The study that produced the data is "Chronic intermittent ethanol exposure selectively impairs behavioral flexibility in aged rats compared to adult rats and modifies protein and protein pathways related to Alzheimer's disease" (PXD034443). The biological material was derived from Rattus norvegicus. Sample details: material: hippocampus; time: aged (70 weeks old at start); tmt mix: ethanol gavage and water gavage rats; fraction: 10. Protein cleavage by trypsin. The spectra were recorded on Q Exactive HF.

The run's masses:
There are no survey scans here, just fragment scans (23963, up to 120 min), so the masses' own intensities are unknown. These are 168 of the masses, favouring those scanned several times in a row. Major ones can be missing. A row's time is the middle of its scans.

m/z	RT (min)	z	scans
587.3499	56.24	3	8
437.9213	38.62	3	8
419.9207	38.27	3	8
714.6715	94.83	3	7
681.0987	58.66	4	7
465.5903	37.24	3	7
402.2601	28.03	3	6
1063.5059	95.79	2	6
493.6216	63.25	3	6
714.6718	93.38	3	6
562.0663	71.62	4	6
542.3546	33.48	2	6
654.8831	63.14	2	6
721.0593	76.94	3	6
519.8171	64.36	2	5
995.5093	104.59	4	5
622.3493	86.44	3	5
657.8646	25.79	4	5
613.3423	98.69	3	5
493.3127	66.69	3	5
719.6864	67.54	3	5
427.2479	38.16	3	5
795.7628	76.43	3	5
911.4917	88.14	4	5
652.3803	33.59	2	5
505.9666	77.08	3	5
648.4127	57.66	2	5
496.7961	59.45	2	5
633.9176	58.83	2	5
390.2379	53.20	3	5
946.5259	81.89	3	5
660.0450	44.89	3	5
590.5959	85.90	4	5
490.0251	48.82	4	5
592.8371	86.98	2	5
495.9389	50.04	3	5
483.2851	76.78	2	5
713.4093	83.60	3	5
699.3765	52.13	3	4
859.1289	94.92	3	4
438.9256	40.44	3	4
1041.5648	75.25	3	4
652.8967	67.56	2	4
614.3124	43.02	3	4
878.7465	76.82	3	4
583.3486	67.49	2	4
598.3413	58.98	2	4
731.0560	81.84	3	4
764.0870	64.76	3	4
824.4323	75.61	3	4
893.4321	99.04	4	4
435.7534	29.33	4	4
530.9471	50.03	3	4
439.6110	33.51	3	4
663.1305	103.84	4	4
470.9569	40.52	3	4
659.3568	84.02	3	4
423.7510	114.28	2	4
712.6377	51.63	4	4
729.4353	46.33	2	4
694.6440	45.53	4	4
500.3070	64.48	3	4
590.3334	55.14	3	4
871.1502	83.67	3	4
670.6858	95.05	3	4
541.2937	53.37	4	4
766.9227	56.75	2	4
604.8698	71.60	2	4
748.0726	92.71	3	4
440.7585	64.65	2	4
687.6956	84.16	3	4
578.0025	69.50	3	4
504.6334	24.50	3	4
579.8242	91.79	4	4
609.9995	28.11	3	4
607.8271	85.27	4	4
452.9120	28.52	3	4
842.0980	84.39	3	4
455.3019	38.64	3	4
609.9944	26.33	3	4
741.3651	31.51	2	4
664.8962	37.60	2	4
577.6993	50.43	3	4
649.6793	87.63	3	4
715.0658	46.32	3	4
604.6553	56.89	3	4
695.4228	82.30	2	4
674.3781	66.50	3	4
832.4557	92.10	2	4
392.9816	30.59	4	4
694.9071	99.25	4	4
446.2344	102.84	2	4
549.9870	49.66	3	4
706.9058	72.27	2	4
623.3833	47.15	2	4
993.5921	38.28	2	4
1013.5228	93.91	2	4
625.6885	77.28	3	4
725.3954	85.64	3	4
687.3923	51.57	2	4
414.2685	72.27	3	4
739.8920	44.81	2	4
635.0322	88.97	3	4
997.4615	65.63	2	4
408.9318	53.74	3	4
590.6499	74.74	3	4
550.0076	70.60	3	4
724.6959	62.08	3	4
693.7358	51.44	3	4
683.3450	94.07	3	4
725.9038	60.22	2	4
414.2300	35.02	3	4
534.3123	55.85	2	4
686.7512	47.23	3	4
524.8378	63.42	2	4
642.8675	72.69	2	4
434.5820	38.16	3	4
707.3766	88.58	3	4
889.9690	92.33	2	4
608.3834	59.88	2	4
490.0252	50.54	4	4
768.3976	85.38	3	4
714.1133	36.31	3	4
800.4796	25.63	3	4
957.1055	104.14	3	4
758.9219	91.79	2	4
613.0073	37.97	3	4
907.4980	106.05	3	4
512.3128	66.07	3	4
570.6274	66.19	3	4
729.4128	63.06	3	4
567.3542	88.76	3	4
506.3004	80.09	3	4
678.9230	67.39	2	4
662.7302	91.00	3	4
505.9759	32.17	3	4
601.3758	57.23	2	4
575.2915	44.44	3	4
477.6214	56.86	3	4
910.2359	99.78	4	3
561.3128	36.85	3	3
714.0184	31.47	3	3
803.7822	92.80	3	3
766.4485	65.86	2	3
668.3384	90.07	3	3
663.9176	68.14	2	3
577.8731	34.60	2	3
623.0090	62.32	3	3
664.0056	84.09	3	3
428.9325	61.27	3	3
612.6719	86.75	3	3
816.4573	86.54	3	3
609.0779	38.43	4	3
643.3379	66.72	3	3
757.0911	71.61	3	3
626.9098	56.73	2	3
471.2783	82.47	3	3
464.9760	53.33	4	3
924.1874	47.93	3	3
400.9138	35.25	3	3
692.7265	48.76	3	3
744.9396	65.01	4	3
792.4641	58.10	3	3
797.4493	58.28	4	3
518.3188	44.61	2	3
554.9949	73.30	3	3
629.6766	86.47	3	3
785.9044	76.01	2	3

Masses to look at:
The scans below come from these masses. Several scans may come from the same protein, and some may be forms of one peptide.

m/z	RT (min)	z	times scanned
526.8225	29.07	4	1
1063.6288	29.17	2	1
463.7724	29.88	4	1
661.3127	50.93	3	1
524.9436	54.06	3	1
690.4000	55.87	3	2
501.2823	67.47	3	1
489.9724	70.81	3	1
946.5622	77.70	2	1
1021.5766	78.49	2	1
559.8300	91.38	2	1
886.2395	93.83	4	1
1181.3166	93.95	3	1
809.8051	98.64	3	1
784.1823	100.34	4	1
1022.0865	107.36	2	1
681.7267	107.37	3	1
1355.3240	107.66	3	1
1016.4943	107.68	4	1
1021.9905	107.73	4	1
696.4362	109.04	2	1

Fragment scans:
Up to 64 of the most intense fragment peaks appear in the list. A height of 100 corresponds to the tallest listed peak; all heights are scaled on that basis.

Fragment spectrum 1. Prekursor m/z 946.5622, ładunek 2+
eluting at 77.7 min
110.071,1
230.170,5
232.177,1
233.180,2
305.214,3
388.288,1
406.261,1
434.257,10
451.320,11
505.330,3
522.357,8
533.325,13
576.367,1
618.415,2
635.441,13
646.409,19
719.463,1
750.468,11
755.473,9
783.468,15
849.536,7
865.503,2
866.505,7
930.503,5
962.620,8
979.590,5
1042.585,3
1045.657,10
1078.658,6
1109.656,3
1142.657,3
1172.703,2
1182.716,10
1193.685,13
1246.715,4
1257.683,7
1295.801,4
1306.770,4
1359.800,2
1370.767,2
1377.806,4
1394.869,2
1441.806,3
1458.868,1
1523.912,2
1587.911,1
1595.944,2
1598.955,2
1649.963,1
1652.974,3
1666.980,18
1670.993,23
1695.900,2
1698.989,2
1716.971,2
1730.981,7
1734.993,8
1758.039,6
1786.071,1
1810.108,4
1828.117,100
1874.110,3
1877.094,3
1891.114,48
Interpretation: [TMTpro]-EVLHM[Oxidation]LVDLAK[TMTpro]
Probability correct: 99%
Marked peaks:
  646.41 b(3)
  783.47 b(4)
  533.33 b(2)
  1193.69 b(8)-CH4SO
  635.44 y(3)
  750.47 y(4)
  451.32 y(1)
  434.26 b(1)
  1182.72 y(8)-CH4SO
  1045.66 y(7)-CH4SO
  755.47 a(4)
  522.36 y(2)
  962.62 y(6)
  1257.68 b(8)
  849.54 y(5)
  866.51 b(5)-CH4SO
  1078.66 b(7)-CH4SO
  979.59 b(6)-CH4SO
  930.50 b(5)
  1246.72 y(8)
  1306.77 b(9)-CH4SO
  1377.81 b(10)-CH4SO
  1295.80 y(9)-CH4SO
  1142.66 b(7)
  1109.66 y(7)
  305.21 whole tag
  1441.81 b(10)
  505.33 a(2)
  1394.87 y(10)-CH4SO
  618.42 a(3)
  1370.77 b(9)
  1359.80 y(9)
  406.26 a(1)
  1458.87 y(10)
  110.07 imm. H

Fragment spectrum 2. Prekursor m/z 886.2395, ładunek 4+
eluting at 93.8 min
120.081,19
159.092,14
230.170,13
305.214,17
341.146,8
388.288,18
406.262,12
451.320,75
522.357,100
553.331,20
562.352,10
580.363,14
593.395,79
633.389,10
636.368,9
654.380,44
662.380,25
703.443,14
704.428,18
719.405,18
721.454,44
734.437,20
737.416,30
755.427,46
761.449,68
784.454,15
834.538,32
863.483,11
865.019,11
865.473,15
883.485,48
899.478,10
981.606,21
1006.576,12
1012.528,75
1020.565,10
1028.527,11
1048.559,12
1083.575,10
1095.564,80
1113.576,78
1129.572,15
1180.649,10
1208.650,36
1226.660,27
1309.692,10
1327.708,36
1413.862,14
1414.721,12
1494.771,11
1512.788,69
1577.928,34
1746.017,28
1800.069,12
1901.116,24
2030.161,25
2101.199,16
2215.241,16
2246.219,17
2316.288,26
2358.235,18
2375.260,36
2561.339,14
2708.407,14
Interpretation: [TMTpro]-TFTTQETITNAETAK[TMTpro]EWFLQAAK[TMTpro]
Probability correct: 99%
Marked peaks:
  522.36 y(2)
  1095.56 b(7)-H2O
  593.40 y(3)
  1113.58 b(7)
  1012.53 b(6)
  451.32 y(1)
  1512.79 b(11)
  883.49 b(5)
  755.43 b(4)
  654.38 b(3)
  721.45 y(4)
  1208.65 b(8)-H2O
  1327.71 b(9)
  2375.26 b(16)
  834.54 y(5)
  737.42 b(4)-H2O
  1226.66 b(8)
  2316.29 y(15)
  2030.16 y(12)
  1901.12 y(11)
  981.61 y(6)
  553.33 b(2)
  734.44 internal ETAK[TMTpro]
  120.08 imm. F
  2358.24 b(16)-NH3
  704.43 y(4)-NH3
  2246.22 b(15)
  305.21 whole tag
  2215.24 y(14)
  2101.20 y(13)
  865.47 b(5)-H2O
  2561.34 b(17)
  2708.41 b(18)
  703.44 y(4)-H2O
  159.09 imm. W
  1006.58 y(12)-H2O^2
  406.26 b(1)
  1800.07 y(10)
  1494.77 b(11)-H2O
  865.02 y(9)^2
  633.39 internal AK[TMTpro]E
  562.35 internal K[TMTpro]E
  1309.69 b(9)-H2O
  636.37 b(3)-H2O

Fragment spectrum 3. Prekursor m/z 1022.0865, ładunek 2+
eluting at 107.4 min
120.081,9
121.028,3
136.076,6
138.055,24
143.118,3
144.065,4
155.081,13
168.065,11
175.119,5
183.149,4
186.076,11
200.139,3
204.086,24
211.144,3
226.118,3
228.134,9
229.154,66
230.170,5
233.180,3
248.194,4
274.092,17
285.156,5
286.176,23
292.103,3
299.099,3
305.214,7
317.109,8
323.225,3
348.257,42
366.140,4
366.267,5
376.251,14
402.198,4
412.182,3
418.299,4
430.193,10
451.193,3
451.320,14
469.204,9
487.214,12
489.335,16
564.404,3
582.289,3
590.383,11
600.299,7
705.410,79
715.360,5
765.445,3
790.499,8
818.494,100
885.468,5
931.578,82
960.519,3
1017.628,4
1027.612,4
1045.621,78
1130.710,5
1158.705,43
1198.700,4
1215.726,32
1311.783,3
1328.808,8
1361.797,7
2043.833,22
Interpretation: [TMTpro]-AITDIINIGIGGSDLGPL
Probability correct: 99%
Marked peaks:
  818.49 b(5)
  931.58 b(6)
  705.41 b(4)
  1045.62 b(7)
  229.15 y(2)
  1158.71 b(8)
  348.26 a(1)
  1215.73 b(9)
  286.18 y(3)
  489.34 b(2)
  376.25 b(1)
  155.08 internal GP
  590.38 b(3)
  228.13 internal IN
  1328.81 b(10)
  790.50 a(5)
  317.11 internal GGSD
  305.21 whole tag
  1130.71 a(8)
  285.16 internal NIG
  715.36 y(8)
  885.47 y(10)
  1027.61 b(7)-H2O
  1198.70 b(9)-NH3
  1017.63 a(7)
  1311.78 b(10)-NH3
  211.14 y(2)-H2O
  200.14 internal IN-CO

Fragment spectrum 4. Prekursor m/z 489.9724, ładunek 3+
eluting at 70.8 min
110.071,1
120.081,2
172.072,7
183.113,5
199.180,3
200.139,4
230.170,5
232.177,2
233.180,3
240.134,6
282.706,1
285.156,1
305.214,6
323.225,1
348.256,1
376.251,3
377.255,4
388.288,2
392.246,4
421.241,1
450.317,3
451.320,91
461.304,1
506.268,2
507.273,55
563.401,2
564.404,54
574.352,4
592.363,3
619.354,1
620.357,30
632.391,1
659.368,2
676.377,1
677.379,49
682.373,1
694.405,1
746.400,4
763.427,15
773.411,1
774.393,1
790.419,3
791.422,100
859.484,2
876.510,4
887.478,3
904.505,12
Interpretation: [TMTpro]-SDLGNLLK[TMTpro]
Probability correct: 99%
Marked peaks:
  791.42 b(5)
  451.32 y(1)
  507.27 b(2)
  564.40 y(2)
  677.38 b(4)
  620.36 b(3)
  763.43 a(5)
  904.51 b(6)
  172.07 internal GN
  305.21 whole tag
  392.25 b(1)
  876.51 a(6)
  887.48 b(6)-NH3
  592.36 a(3)
  659.37 b(4)-H2O
  282.71 y(2)^2
  773.41 b(5)-H2O
  285.16 internal LGN
  774.39 b(5)-NH3

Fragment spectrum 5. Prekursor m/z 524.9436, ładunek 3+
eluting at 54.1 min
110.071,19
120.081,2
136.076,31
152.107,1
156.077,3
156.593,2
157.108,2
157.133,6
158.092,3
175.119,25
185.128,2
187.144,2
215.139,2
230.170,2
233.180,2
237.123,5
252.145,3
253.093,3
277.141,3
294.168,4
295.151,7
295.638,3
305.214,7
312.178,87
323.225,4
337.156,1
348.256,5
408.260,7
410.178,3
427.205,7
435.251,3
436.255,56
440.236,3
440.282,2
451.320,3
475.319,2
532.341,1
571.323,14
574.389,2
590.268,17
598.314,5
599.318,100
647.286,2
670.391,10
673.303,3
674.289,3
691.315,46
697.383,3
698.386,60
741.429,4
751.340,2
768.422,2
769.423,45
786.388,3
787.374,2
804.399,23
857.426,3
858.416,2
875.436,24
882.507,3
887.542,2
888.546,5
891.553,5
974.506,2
Interpretation: [TMTpro]-MYVALTYDHR
Probability correct: 99%
Marked peaks:
  599.32 b(2)
  312.18 y(2)
  698.39 b(3)
  436.26 b(1)
  691.32 y(5)
  769.42 b(4)
  136.08 imm. Y
  175.12 y(1)
  875.44 y(7)
  804.40 y(6)
  110.07 imm. H
  590.27 y(4)
  571.32 a(2)
  670.39 a(3)
  427.21 y(3)
  305.21 whole tag
  295.15 y(2)-NH3
  408.26 a(1)
  157.13 internal AL-CO
  294.17 y(2)-H2O
  741.43 a(4)
  857.43 y(7)-H2O
  674.29 y(5)-NH3
  786.39 y(6)-H2O
  158.09 y(1)-NH3
  673.30 y(5)-H2O
  882.51 b(5)
  253.09 internal DH
  295.64 y(4)^2
  410.18 y(3)-NH3
  974.51 y(8)
  185.13 internal AL
  157.11 y(1)-H2O
  858.42 y(7)-NH3
  787.37 y(6)-NH3
  187.14 internal LT-CO
  215.14 internal LT
  156.59 y(2)^2
  337.16 y(5)-H2O^2

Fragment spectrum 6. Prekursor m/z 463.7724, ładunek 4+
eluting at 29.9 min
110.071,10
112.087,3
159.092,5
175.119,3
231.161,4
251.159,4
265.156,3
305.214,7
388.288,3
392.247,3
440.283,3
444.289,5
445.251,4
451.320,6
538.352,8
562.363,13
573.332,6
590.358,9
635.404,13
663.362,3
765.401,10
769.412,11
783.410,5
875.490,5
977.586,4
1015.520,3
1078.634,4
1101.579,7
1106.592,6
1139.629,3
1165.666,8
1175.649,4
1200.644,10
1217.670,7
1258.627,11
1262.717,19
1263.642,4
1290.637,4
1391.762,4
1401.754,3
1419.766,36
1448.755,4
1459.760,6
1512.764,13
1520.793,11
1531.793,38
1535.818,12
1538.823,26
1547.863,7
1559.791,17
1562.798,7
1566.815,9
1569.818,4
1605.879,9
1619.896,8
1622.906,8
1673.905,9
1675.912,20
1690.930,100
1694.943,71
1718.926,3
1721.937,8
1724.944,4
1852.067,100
Interpretation: [TMTpro]-REPSTWRPSK[TMTpro]
Probability correct: 99%
Marked peaks:
  1852.07 p
  1262.72 y(8)
  562.36 a(2)
  635.40 y(3)
  1200.64 b(7)-NH3
  590.36 b(2)
  1165.67 y(7)
  538.35 y(2)
  1217.67 b(7)
  305.21 whole tag
  573.33 b(2)-NH3
  451.32 y(1)
  159.09 imm. W
  875.49 b(5)
  231.16 b(1)^2
  977.59 y(5)
  1391.76 y(9)
  1078.63 y(6)
  112.09 imm. R-NH3
  1401.75 b(9)

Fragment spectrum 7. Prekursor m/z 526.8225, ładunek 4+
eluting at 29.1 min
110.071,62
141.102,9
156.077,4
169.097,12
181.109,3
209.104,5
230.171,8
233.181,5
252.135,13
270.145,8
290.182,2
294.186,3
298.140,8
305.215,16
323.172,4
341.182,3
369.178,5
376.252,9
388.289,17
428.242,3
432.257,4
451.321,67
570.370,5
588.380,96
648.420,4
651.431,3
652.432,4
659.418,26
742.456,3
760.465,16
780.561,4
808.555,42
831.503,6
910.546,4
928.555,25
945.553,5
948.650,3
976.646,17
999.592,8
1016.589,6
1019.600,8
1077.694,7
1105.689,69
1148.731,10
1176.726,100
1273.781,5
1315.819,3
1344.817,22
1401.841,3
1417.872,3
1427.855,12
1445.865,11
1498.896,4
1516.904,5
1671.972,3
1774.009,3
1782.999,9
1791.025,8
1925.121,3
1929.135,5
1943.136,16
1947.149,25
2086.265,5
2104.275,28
Interpretation: [TMTpro]-AK[TMTpro]PAEAPATAHK[TMTpro]
Probability correct: 99%
Marked peaks:
  1176.73 b(6)
  588.38 y(2)
  1105.69 b(5)
  451.32 y(1)
  110.07 imm. H
  808.56 b(2)
  2104.28 p
  659.42 y(3)
  928.56 y(6)
  1344.82 b(8)
  976.65 b(4)
  305.22 whole tag
  760.47 y(4)
  252.14 internal PAT-H2O
  169.10 internal PA
  1427.86 b(9)-H2O
  1445.87 b(9)
  1148.73 a(6)
  141.10 internal PA-CO
  376.25 b(1)
  270.15 internal PAT
  298.14 internal PAE
  999.59 y(7)
  1077.69 a(5)
  831.50 y(5)
  570.37 y(2)-H2O
  369.18 internal PAEA
  1273.78 b(7)
  1516.90 b(10)
  209.10 internal AH
  780.56 a(2)
  1498.90 b(10)-H2O
  910.55 y(6)-H2O
  341.18 internal APAT
  948.65 a(4)
  1417.87 a(9)
  742.46 y(4)-H2O
  181.11 internal AH-CO

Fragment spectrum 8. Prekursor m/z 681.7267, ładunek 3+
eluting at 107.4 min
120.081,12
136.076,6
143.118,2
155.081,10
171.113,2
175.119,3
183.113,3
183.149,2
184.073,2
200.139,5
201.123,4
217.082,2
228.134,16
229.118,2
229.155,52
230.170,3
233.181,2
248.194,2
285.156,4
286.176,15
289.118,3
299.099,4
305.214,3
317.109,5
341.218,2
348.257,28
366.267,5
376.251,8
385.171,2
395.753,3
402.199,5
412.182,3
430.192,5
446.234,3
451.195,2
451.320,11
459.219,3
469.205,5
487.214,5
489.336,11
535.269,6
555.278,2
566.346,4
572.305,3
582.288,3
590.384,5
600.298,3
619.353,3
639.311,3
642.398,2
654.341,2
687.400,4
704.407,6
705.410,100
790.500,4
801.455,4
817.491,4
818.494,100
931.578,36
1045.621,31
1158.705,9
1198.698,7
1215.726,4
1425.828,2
The same neutral mass as scan 3, at another charge and at about the same time. Shared peaks include that scan's b(4), b(5), b(6), b(7), b(8), b(9), y(2) and y(3).
Interpretation: [TMTpro]-AITDIINIGIGGSDLGPL
Probability correct: 99%
Marked peaks:
  818.49 b(5)
  705.41 b(4)
  229.16 y(2)
  931.58 b(6)
  1045.62 b(7)
  348.26 a(1)
  228.13 internal IN
  286.18 y(3)
  489.34 b(2)
  155.08 internal GP
  1158.71 b(8)
  376.25 b(1)
  1198.70 b(9)-NH3
  317.11 internal GGSD
  590.38 b(3)
  200.14 internal IN-CO
  285.16 internal NIG
  687.40 b(4)-H2O
  1215.73 b(9)
  201.12 internal DI-CO
  790.50 a(5)
  305.21 whole tag
  171.11 internal IG
  341.22 internal IIN
  229.12 internal DI
  143.12 internal IG-CO
  1425.83 b(12)-NH3
  217.08 internal TD

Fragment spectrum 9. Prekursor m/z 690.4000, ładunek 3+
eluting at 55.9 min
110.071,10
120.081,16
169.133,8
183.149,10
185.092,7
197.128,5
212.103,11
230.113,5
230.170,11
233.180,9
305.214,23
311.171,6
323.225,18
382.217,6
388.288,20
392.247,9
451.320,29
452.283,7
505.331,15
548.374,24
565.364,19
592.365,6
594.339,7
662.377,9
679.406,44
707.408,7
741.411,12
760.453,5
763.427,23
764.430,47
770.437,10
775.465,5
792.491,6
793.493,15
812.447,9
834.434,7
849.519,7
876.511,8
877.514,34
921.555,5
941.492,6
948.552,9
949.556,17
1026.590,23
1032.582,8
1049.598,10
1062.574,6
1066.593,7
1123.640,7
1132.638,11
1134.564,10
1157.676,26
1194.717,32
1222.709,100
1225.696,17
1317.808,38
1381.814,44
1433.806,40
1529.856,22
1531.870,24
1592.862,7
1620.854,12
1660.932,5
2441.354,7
Interpretation: [TMTpro]-SISNGLATTQINNK[TMTpro]
Probability correct: 99%
Marked peaks:
  679.41 y(3)
  451.32 y(1)
  305.21 whole tag
  763.43 b(5)
  565.36 y(2)
  505.33 b(2)
  392.25 b(1)
  662.38 y(3)-NH3
  876.51 b(6)
  592.37 b(3)
  792.49 y(4)
  1660.93 y(13)-NH3
  775.47 y(4)-NH3

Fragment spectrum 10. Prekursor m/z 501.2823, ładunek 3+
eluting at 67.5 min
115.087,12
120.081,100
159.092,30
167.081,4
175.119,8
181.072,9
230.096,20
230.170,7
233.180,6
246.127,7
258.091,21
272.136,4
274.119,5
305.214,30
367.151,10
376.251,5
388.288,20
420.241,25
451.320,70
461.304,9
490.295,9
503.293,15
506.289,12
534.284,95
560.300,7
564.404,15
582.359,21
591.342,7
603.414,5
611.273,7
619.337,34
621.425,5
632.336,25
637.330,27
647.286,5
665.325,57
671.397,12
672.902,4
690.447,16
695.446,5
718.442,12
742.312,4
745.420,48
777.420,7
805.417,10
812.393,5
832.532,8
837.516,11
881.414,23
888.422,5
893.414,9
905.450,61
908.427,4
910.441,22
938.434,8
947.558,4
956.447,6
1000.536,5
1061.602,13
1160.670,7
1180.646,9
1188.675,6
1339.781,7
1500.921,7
Interpretation: [TMTpro]-DNMFS[Dehydrated]GLK[TMTpro]
Probability correct: 90%
Marked peaks:
  120.08 imm. F
  534.28 b(2)
  451.32 y(1)
  665.33 b(3)
  305.21 whole tag
  637.33 a(3)
  420.24 b(1)
  881.41 b(5)
  910.44 a(6)
  690.45 y(4)
  564.40 y(2)
  506.29 a(2)
  837.52 y(5)
  938.43 b(6)
  274.12 internal FS[Dehydrated]G
  812.39 b(4)
  603.41 y(3)-H2O
  621.43 y(3)

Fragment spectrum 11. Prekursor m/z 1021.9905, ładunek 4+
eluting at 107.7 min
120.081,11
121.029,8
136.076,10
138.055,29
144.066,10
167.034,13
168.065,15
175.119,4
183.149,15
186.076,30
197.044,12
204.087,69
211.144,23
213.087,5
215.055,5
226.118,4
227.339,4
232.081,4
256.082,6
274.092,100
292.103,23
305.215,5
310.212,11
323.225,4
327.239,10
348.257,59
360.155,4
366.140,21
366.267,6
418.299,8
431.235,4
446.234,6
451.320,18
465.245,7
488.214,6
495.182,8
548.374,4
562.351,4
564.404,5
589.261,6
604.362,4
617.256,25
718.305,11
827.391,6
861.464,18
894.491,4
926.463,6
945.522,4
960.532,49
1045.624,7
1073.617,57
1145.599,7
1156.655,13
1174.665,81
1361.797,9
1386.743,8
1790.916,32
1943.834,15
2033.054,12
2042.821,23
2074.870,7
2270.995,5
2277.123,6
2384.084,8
Interpretation: [TMTpro]-C[Carbamidomethyl]PDGGDNADTTNTALNMPVIPMNTIAEAVIEMINR and a sodium ion in place of a proton (+21.982 Da), position not fixed by the fragments
Probability correct: 40%
Marked peaks:
  1943.83 b(16)
  2384.08 b(20)
  465.25 b(1)
  1145.60 y(10)
  2074.87 b(17)
  2271.00 b(19)
  305.22 whole tag
  945.52 y(8)
  175.12 y(1)

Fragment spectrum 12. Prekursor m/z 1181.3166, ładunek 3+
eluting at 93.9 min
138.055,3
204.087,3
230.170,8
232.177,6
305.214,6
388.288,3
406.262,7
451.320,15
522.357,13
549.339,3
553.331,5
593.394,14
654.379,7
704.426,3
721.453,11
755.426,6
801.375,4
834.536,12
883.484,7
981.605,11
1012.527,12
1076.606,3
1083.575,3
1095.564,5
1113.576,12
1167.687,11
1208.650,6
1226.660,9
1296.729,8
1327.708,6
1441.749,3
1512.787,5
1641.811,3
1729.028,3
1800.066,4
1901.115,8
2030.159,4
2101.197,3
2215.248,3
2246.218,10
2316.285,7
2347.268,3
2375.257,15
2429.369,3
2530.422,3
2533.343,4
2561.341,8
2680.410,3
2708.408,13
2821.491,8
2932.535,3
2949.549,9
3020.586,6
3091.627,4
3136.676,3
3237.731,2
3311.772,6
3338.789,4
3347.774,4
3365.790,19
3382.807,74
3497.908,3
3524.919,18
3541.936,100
Same neutral mass as scan 2, in a different charge state and at about the same time. The peaks in common include that scan's y(5), y(6), y(10), y(11), y(12), y(13), y(14) and y(15).
Interpretation: [TMTpro]-TFTTQETITNAETAK[TMTpro]EWFLQAAK[TMTpro]
Probability correct: 99%
Marked peaks:
  3541.94 p
  451.32 y(1)
  2375.26 b(16)
  593.39 y(3)
  2708.41 b(18)
  522.36 y(2)
  1012.53 b(6)
  834.54 y(5)
  1113.58 b(7)
  721.45 y(4)
  981.61 y(6)
  1167.69 y(7)
  2246.22 b(15)
  1226.66 b(8)
  2949.55 b(20)
  2561.34 b(17)
  2821.49 b(19)
  1901.12 y(11)
  1296.73 y(8)
  883.48 b(5)
  406.26 b(1)
  2316.29 y(15)
  654.38 b(3)
  305.21 whole tag
  1327.71 b(9)
  755.43 b(4)
  3020.59 b(21)
  1208.65 b(8)-H2O
  553.33 b(2)
  1512.79 b(11)
  1095.56 b(7)-H2O
  2533.34 a(17)
  3091.63 b(22)
  1800.07 y(10)
  2030.16 y(12)
  2680.41 a(18)
  2530.42 y(17)
  1441.75 b(10)
  2101.20 y(13)
  2347.27 a(16)
  2932.54 b(20)-NH3
  704.43 y(4)-NH3
  2215.25 y(14)
  3136.68 y(22)
  2429.37 y(16)
  1729.03 y(9)

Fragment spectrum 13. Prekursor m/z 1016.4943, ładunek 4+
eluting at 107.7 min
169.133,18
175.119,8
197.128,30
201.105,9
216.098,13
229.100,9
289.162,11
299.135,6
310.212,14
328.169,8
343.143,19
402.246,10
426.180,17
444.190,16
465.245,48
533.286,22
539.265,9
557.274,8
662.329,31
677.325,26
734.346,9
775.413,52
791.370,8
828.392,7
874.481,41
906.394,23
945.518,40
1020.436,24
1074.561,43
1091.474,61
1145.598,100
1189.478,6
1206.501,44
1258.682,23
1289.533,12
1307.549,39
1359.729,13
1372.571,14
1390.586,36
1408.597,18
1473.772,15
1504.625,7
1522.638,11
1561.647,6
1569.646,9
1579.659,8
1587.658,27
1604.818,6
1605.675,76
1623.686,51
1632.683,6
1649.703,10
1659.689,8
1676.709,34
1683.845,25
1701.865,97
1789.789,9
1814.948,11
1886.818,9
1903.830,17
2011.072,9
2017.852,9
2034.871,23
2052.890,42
Interpretation: [TMTpro]-C[Carbamidomethyl]PDGGDNADTTNTALNMPVIPMNTIAEAVIEMINR
Probability correct: 99%
Marked peaks:
  1145.60 y(10)
  1701.87 y(15)
  1605.68 b(13)-H2O
  1091.47 b(8)
  775.41 y(6)
  1623.69 b(13)
  465.25 b(1)
  1206.50 b(9)
  1074.56 y(9)
  2052.89 b(17)
  874.48 y(7)
  945.52 y(8)
  1307.55 b(10)
  1390.59 b(11)-H2O
  1676.71 b(14)-H2O
  662.33 y(5)
  197.13 internal PV
  677.33 b(3)
  1683.85 y(15)-H2O
  1020.44 b(7)
  2034.87 b(17)-H2O
  1258.68 y(11)
  906.39 b(6)
  533.29 y(4)
  343.14 internal NMP
  169.13 internal PV-CO
  1408.60 b(11)
  1903.83 b(16)-H2O
  444.19 internal PMNT
  1473.77 y(13)
  310.21 internal PVI
  216.10 internal TN
  1359.73 y(12)
  1289.53 b(10)-H2O
  1522.64 b(12)
  289.16 y(2)
  1814.95 y(16)
  402.25 y(3)
  1789.79 b(15)-H2O
  201.11 internal MP-CO
  2011.07 y(18)
  734.35 b(4)
  229.10 internal MP
  557.27 internal PMNTI
  328.17 internal MPV
  791.37 b(5)
  175.12 y(1)
  1504.63 b(12)-H2O
  1604.82 y(14)
  1189.48 b(9)-NH3

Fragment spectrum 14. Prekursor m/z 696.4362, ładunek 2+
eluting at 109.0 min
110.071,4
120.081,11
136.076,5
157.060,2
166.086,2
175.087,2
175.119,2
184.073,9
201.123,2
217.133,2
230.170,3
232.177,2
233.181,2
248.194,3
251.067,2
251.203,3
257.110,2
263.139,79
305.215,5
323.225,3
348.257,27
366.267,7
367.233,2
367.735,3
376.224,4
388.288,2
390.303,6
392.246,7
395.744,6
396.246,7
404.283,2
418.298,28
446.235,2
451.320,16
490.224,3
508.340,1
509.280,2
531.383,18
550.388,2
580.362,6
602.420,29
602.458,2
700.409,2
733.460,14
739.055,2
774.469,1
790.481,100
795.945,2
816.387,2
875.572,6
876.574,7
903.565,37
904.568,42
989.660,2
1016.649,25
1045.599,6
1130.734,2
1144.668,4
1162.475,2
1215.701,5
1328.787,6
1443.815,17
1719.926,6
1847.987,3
Interpretation: [TMTpro]-IIAMGLLLPF
Probability correct: 99%
Marked peaks:
  790.48 b(5)
  263.14 y(2)
  903.57 b(6)
  602.42 b(3)
  418.30 b(1)
  1016.65 b(7)
  531.38 b(2)
  733.46 b(4)
  120.08 imm. F
  875.57 a(6)
  390.30 a(1)
  305.22 whole tag
  376.22 y(3)
  166.09 y(1)

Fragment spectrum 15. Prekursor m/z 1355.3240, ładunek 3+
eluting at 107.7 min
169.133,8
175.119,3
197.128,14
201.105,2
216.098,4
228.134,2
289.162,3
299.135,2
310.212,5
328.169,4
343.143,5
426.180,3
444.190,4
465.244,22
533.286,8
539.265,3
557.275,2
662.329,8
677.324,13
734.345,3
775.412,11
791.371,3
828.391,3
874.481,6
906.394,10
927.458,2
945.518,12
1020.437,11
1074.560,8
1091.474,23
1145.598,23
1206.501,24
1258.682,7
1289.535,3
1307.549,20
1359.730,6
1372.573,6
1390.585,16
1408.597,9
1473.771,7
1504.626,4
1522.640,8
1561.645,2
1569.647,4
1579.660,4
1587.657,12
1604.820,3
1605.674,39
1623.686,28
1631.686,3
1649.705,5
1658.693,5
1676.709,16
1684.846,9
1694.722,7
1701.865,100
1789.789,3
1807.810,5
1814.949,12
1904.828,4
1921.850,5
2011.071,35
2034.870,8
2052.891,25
Interpretation: [TMTpro]-C[Carbamidomethyl]PDGGDNADTTNTALNMPVIPMNTIAEAVIEMINR picked at isotope +1
Probability correct: 99%
Marked peaks:
  1701.87 y(15)
  1605.67 b(13)-H2O
  2011.07 y(18)
  1623.69 b(13)
  2052.89 b(17)
  1206.50 b(9)
  1091.47 b(8)
  1145.60 y(10)
  465.24 b(1)
  1307.55 b(10)
  1676.71 b(14)-H2O
  1390.59 b(11)-H2O
  197.13 internal PV
  677.32 b(3)
  1814.95 y(16)
  945.52 y(8)
  1020.44 b(7)
  775.41 y(6)
  906.39 b(6)
  1408.60 b(11)
  1684.85 y(15)-NH3
  1074.56 y(9)
  2034.87 b(17)-H2O
  662.33 y(5)
  169.13 internal PV-CO
  533.29 y(4)
  1522.64 b(12)
  1258.68 y(11)
  1694.72 b(14)
  1473.77 y(13)
  874.48 y(7)
  1359.73 y(12)
  1921.85 b(16)
  1807.81 b(15)
  310.21 internal PVI
  343.14 internal NMP
  216.10 internal TN
  1904.83 b(16)-NH3
  444.19 internal PMNT
  328.17 internal MPV
  1504.63 b(12)-H2O
  289.16 y(2)
  1289.54 b(10)-H2O
  734.35 b(4)
  1604.82 y(14)
  1789.79 b(15)-H2O
  791.37 b(5)
  175.12 y(1)
  557.28 internal PMNTI
  228.13 internal LN

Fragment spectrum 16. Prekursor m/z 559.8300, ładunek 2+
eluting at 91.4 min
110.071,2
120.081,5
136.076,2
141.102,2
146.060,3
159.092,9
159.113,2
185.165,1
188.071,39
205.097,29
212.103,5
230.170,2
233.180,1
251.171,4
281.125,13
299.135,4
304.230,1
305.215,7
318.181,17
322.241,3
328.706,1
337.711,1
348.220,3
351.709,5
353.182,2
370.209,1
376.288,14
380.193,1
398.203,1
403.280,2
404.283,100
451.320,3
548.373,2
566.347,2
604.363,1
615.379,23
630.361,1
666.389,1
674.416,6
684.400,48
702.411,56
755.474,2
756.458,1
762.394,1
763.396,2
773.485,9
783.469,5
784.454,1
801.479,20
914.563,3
Interpretation: [TMTpro]-VPNSVLW
Probability correct: 95%
Marked peaks:
  404.28 b(1)
  702.41 b(4)
  684.40 b(4)-H2O
  205.10 y(1)
  615.38 b(3)
  801.48 b(5)
  318.18 y(2)
  376.29 a(1)
  281.13 internal PNS-H2O
  773.49 a(5)
  159.09 imm. W
  305.22 whole tag
  674.42 a(4)
  783.47 b(5)-H2O
  212.10 internal PN
  299.14 internal PNS
  914.56 b(6)
  398.20 internal PNSV
  784.45 b(5)-NH3

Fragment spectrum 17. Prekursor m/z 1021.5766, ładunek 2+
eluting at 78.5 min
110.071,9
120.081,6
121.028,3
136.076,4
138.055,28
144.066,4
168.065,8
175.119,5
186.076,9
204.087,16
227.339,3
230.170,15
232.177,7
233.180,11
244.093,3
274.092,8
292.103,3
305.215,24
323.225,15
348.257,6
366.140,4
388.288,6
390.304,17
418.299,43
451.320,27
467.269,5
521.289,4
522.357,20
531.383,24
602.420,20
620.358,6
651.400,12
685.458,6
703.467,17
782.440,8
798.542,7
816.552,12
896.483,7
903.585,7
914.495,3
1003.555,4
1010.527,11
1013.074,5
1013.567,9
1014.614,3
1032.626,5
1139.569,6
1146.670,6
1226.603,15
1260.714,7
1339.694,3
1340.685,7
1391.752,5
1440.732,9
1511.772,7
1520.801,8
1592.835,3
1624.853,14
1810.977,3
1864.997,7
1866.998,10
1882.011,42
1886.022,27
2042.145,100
Interpretation: [TMTpro]-ILATLSENNMEAK[TMTpro]
Probability correct: 99%
Marked peaks:
  2042.15 p
  418.30 b(1)
  451.32 y(1)
  305.22 whole tag
  531.38 b(2)
  522.36 y(2)
  602.42 b(3)
  703.47 b(4)
  390.30 a(1)
  1226.60 y(8)
  1624.85 y(12)
  816.55 b(5)
  651.40 y(3)
  1010.53 y(6)
  1440.73 y(10)
  1520.80 b(11)
  782.44 y(4)
  1511.77 y(11)
  1260.71 b(9)
  896.48 y(5)
  903.59 b(6)
  798.54 b(5)-H2O
  1139.57 y(7)
  1146.67 b(8)
  685.46 b(4)-H2O
  1032.63 b(7)
  1391.75 b(10)
  1014.61 b(7)-H2O
  1339.69 y(9)
  244.09 internal EN

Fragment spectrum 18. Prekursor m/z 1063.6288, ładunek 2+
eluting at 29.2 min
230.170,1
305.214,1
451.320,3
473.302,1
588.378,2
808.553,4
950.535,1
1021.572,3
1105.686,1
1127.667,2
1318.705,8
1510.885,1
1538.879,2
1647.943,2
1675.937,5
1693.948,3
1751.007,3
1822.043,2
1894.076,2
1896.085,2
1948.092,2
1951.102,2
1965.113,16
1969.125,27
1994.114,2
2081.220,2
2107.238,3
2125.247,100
Interpretation: not identified

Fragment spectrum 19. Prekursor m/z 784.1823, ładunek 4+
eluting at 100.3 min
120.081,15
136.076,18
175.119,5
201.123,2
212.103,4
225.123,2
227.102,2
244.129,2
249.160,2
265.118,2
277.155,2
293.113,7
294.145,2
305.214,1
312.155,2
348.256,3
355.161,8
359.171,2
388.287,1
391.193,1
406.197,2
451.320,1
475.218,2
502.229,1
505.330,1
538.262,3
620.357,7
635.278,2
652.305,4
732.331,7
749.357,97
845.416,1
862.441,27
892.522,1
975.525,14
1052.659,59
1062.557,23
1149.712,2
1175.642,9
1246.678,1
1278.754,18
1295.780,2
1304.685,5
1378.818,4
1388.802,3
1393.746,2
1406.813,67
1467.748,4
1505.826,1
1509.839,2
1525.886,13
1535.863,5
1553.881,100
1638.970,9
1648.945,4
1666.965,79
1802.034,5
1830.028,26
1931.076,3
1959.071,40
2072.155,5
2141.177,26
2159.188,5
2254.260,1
Interpretation: [TMTpro]-SLDK[TMTpro]PEQFLYELSLIPNFSER
Probability correct: 99%
Marked peaks:
  1553.88 b(8)
  749.36 y(6)
  1666.97 b(9)
  1406.81 b(7)
  1052.66 b(4)
  1959.07 b(11)
  862.44 y(7)
  2141.18 b(13)-H2O
  1830.03 b(10)
  1062.56 y(9)
  1278.75 b(6)
  136.08 imm. Y
  120.08 imm. F
  975.53 y(8)
  1525.89 a(8)
  1175.64 y(10)
  1638.97 a(9)
  355.16 internal PEQ
  620.36 b(3)
  293.11 internal YE
  732.33 y(6)-NH3
  175.12 y(1)
  2072.16 b(12)
  1304.69 y(11)
  2159.19 b(13)
  1535.86 b(8)-H2O
  1802.03 a(10)
  1467.75 y(12)
  652.31 y(5)
  1378.82 a(7)
  1648.95 b(9)-H2O
  212.10 internal PN
  1931.08 a(11)
  1388.80 b(7)-H2O
  538.26 y(4)
  227.10 internal PE
  265.12 internal YE-CO
  359.17 internal PNF
  201.12 internal LS
  1149.71 b(5)
  635.28 y(5)-NH3
  249.16 internal LY-CO
  277.16 internal LY
  406.20 internal LYE
  305.21 whole tag
  502.23 internal PEQF
  391.19 y(3)
  2254.26 b(14)-H2O
  845.42 y(7)-NH3
  505.33 b(2)

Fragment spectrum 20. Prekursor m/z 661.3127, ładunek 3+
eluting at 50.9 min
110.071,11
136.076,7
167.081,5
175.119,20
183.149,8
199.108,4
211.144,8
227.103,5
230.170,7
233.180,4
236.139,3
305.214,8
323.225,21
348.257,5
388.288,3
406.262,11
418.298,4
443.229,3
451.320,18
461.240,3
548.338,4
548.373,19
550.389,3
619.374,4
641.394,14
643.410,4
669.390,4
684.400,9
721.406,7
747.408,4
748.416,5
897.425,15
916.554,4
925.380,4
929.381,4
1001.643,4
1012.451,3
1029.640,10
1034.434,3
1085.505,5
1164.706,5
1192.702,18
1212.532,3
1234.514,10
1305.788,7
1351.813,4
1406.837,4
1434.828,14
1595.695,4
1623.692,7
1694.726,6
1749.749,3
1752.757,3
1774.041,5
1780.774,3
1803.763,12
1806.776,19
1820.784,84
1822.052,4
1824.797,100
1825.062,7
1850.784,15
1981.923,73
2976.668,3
Interpretation: [TMTpro]-GSVAEAEDC[Carbamidomethyl]YNTALR with a sodium ion in place of a proton (+21.982 Da); the site is not settled
Probability correct: 40%
Marked peaks:
  1981.92 p
  175.12 y(1)
  897.43 y(7)
  1234.51 y(10)
  305.21 whole tag
  1623.69 b(12)
  136.08 imm. Y
  1694.73 b(13)
  748.42 b(5)
  1085.51 b(8)
  619.37 b(4)
  548.34 b(3)
  1595.70 a(12)
  1012.45 y(8)

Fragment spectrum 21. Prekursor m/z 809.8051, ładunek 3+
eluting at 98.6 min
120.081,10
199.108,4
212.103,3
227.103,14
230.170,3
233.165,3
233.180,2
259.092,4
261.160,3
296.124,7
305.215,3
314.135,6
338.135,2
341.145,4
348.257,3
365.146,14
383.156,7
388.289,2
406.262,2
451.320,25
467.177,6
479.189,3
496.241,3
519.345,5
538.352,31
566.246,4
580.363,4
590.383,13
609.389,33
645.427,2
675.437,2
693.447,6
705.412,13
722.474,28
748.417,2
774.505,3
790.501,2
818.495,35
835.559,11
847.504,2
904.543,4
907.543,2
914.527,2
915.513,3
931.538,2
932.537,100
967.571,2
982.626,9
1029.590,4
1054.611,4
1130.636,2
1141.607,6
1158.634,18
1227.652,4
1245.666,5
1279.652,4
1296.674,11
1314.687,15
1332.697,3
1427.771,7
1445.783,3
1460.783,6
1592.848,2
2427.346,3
Interpretation: [TMTpro]-TLAN[Deamidated]LNPESSLFIIASK[TMTpro]
Probability correct: 99%
Marked peaks:
  932.54 b(6)
  818.50 b(5)
  609.39 y(3)
  538.35 y(2)
  722.47 y(4)
  451.32 y(1)
  1158.63 b(8)
  1314.69 b(10)-H2O
  227.10 internal PE
  590.38 b(3)
  705.41 b(4)
  835.56 y(5)
  120.08 imm. F
  982.63 y(6)
  1427.77 b(11)-H2O
  296.12 internal PES-H2O
  314.14 internal PES
  1141.61 b(8)-NH3
  519.35 b(2)
  1245.67 b(9)
  199.11 internal PE-CO
  1029.59 b(7)
  904.54 a(6)
  341.15 internal NPE
  1227.65 b(9)-H2O
  915.51 b(6)-NH3
  305.22 whole tag
  261.16 internal LF
  233.17 internal LF-CO
  1445.78 b(11)
  1332.70 b(10)
  212.10 internal NP
  790.50 a(5)
  1592.85 b(12)
  1130.64 a(8)
  914.53 b(6)-H2O
  406.26 b(1)

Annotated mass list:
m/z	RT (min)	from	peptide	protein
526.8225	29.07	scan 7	[TMTpro]-AK[TMTpro]PAEAPATAHK[TMTpro]	a variant or close relative of Dlst
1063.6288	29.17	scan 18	unknown	-
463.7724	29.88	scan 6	[TMTpro]-REPSTWRPSK[TMTpro]	Fmn2
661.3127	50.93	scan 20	[TMTpro]-GSVAEAEDC[Carbamidomethyl]YNTALR, carrying a sodium ion in place of a proton (+21.982 Da) at an undetermined site (only a guess)	Ogt, if the peptide is right
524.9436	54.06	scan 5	[TMTpro]-MYVALTYDHR	Dlst
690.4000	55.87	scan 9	[TMTpro]-SISNGLATTQINNK[TMTpro]	Ogt
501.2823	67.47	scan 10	[TMTpro]-DNMFS[Dehydrated]GLK[TMTpro]	Gpi
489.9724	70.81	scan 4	[TMTpro]-SDLGNLLK[TMTpro]	Ogt
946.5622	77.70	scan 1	[TMTpro]-EVLHM[Oxidation]LVDLAK[TMTpro]	Gpi
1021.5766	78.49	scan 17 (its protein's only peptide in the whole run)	[TMTpro]-ILATLSENNMEAK[TMTpro]	Mrpl46 (rests on one peptide)
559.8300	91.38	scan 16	[TMTpro]-VPNSVLW	Ogt
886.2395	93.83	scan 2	[TMTpro]-TFTTQETITNAETAK[TMTpro]EWFLQAAK[TMTpro]	Gpi
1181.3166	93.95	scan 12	[TMTpro]-TFTTQETITNAETAK[TMTpro]EWFLQAAK[TMTpro]	Gpi
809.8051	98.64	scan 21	[TMTpro]-TLAN[Deamidated]LNPESSLFIIASK[TMTpro]	Gpi
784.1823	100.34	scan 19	[TMTpro]-SLDK[TMTpro]PEQFLYELSLIPNFSER	Fmn2
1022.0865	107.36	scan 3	[TMTpro]-AITDIINIGIGGSDLGPL	Gpi
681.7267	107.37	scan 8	[TMTpro]-AITDIINIGIGGSDLGPL	Gpi
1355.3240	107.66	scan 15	[TMTpro]-C[Carbamidomethyl]PDGGDNADTTNTALNMPVIPMNTIAEAVIEMINR picked at isotope +1	Ogt
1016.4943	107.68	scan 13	[TMTpro]-C[Carbamidomethyl]PDGGDNADTTNTALNMPVIPMNTIAEAVIEMINR	Ogt
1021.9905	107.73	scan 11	[TMTpro]-C[Carbamidomethyl]PDGGDNADTTNTALNMPVIPMNTIAEAVIEMINR with a sodium ion in place of a proton (+21.982 Da) (unlocalised) (only a guess)	Ogt, if the peptide is right
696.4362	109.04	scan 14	[TMTpro]-IIAMGLLLPF	Fmn2

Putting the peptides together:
- Scans 1, 2, 3, 8, 10, 12 and 21: 5 peptides of Glucose-6-phosphate isomerase (Gpi, Q6P6V0). These scans cover residues 63-73, 82-89, 148-165 and 195-234 of its 558 residues.
- Scans 4, 9, 13, 15 and 16: 4 peptides of UDP-N-acetylglucosamine--peptide N-acetylglucosaminyltransferase 110 kDa subunit (Ogt, P56558). These scans cover residues 151-158, 748-782, 793-806 and 858-864 of its 1036 residues. Scans 11 and 20 may belong here too.
- Scans 5 and 7: 2 peptides of Dihydrolipoyllysine-residue succinyltransferase component of 2-oxoglutarate dehydrogenase complex, mitochondrial (Dlst, Q01205) or of its close relatives.
- Scans 6, 14 and 19: 3 peptides of Formin 2 (Fmn2, A0A8I6AUE2). These scans cover residues 549-558, 605-614 and 1300-1320 of its 1592 residues.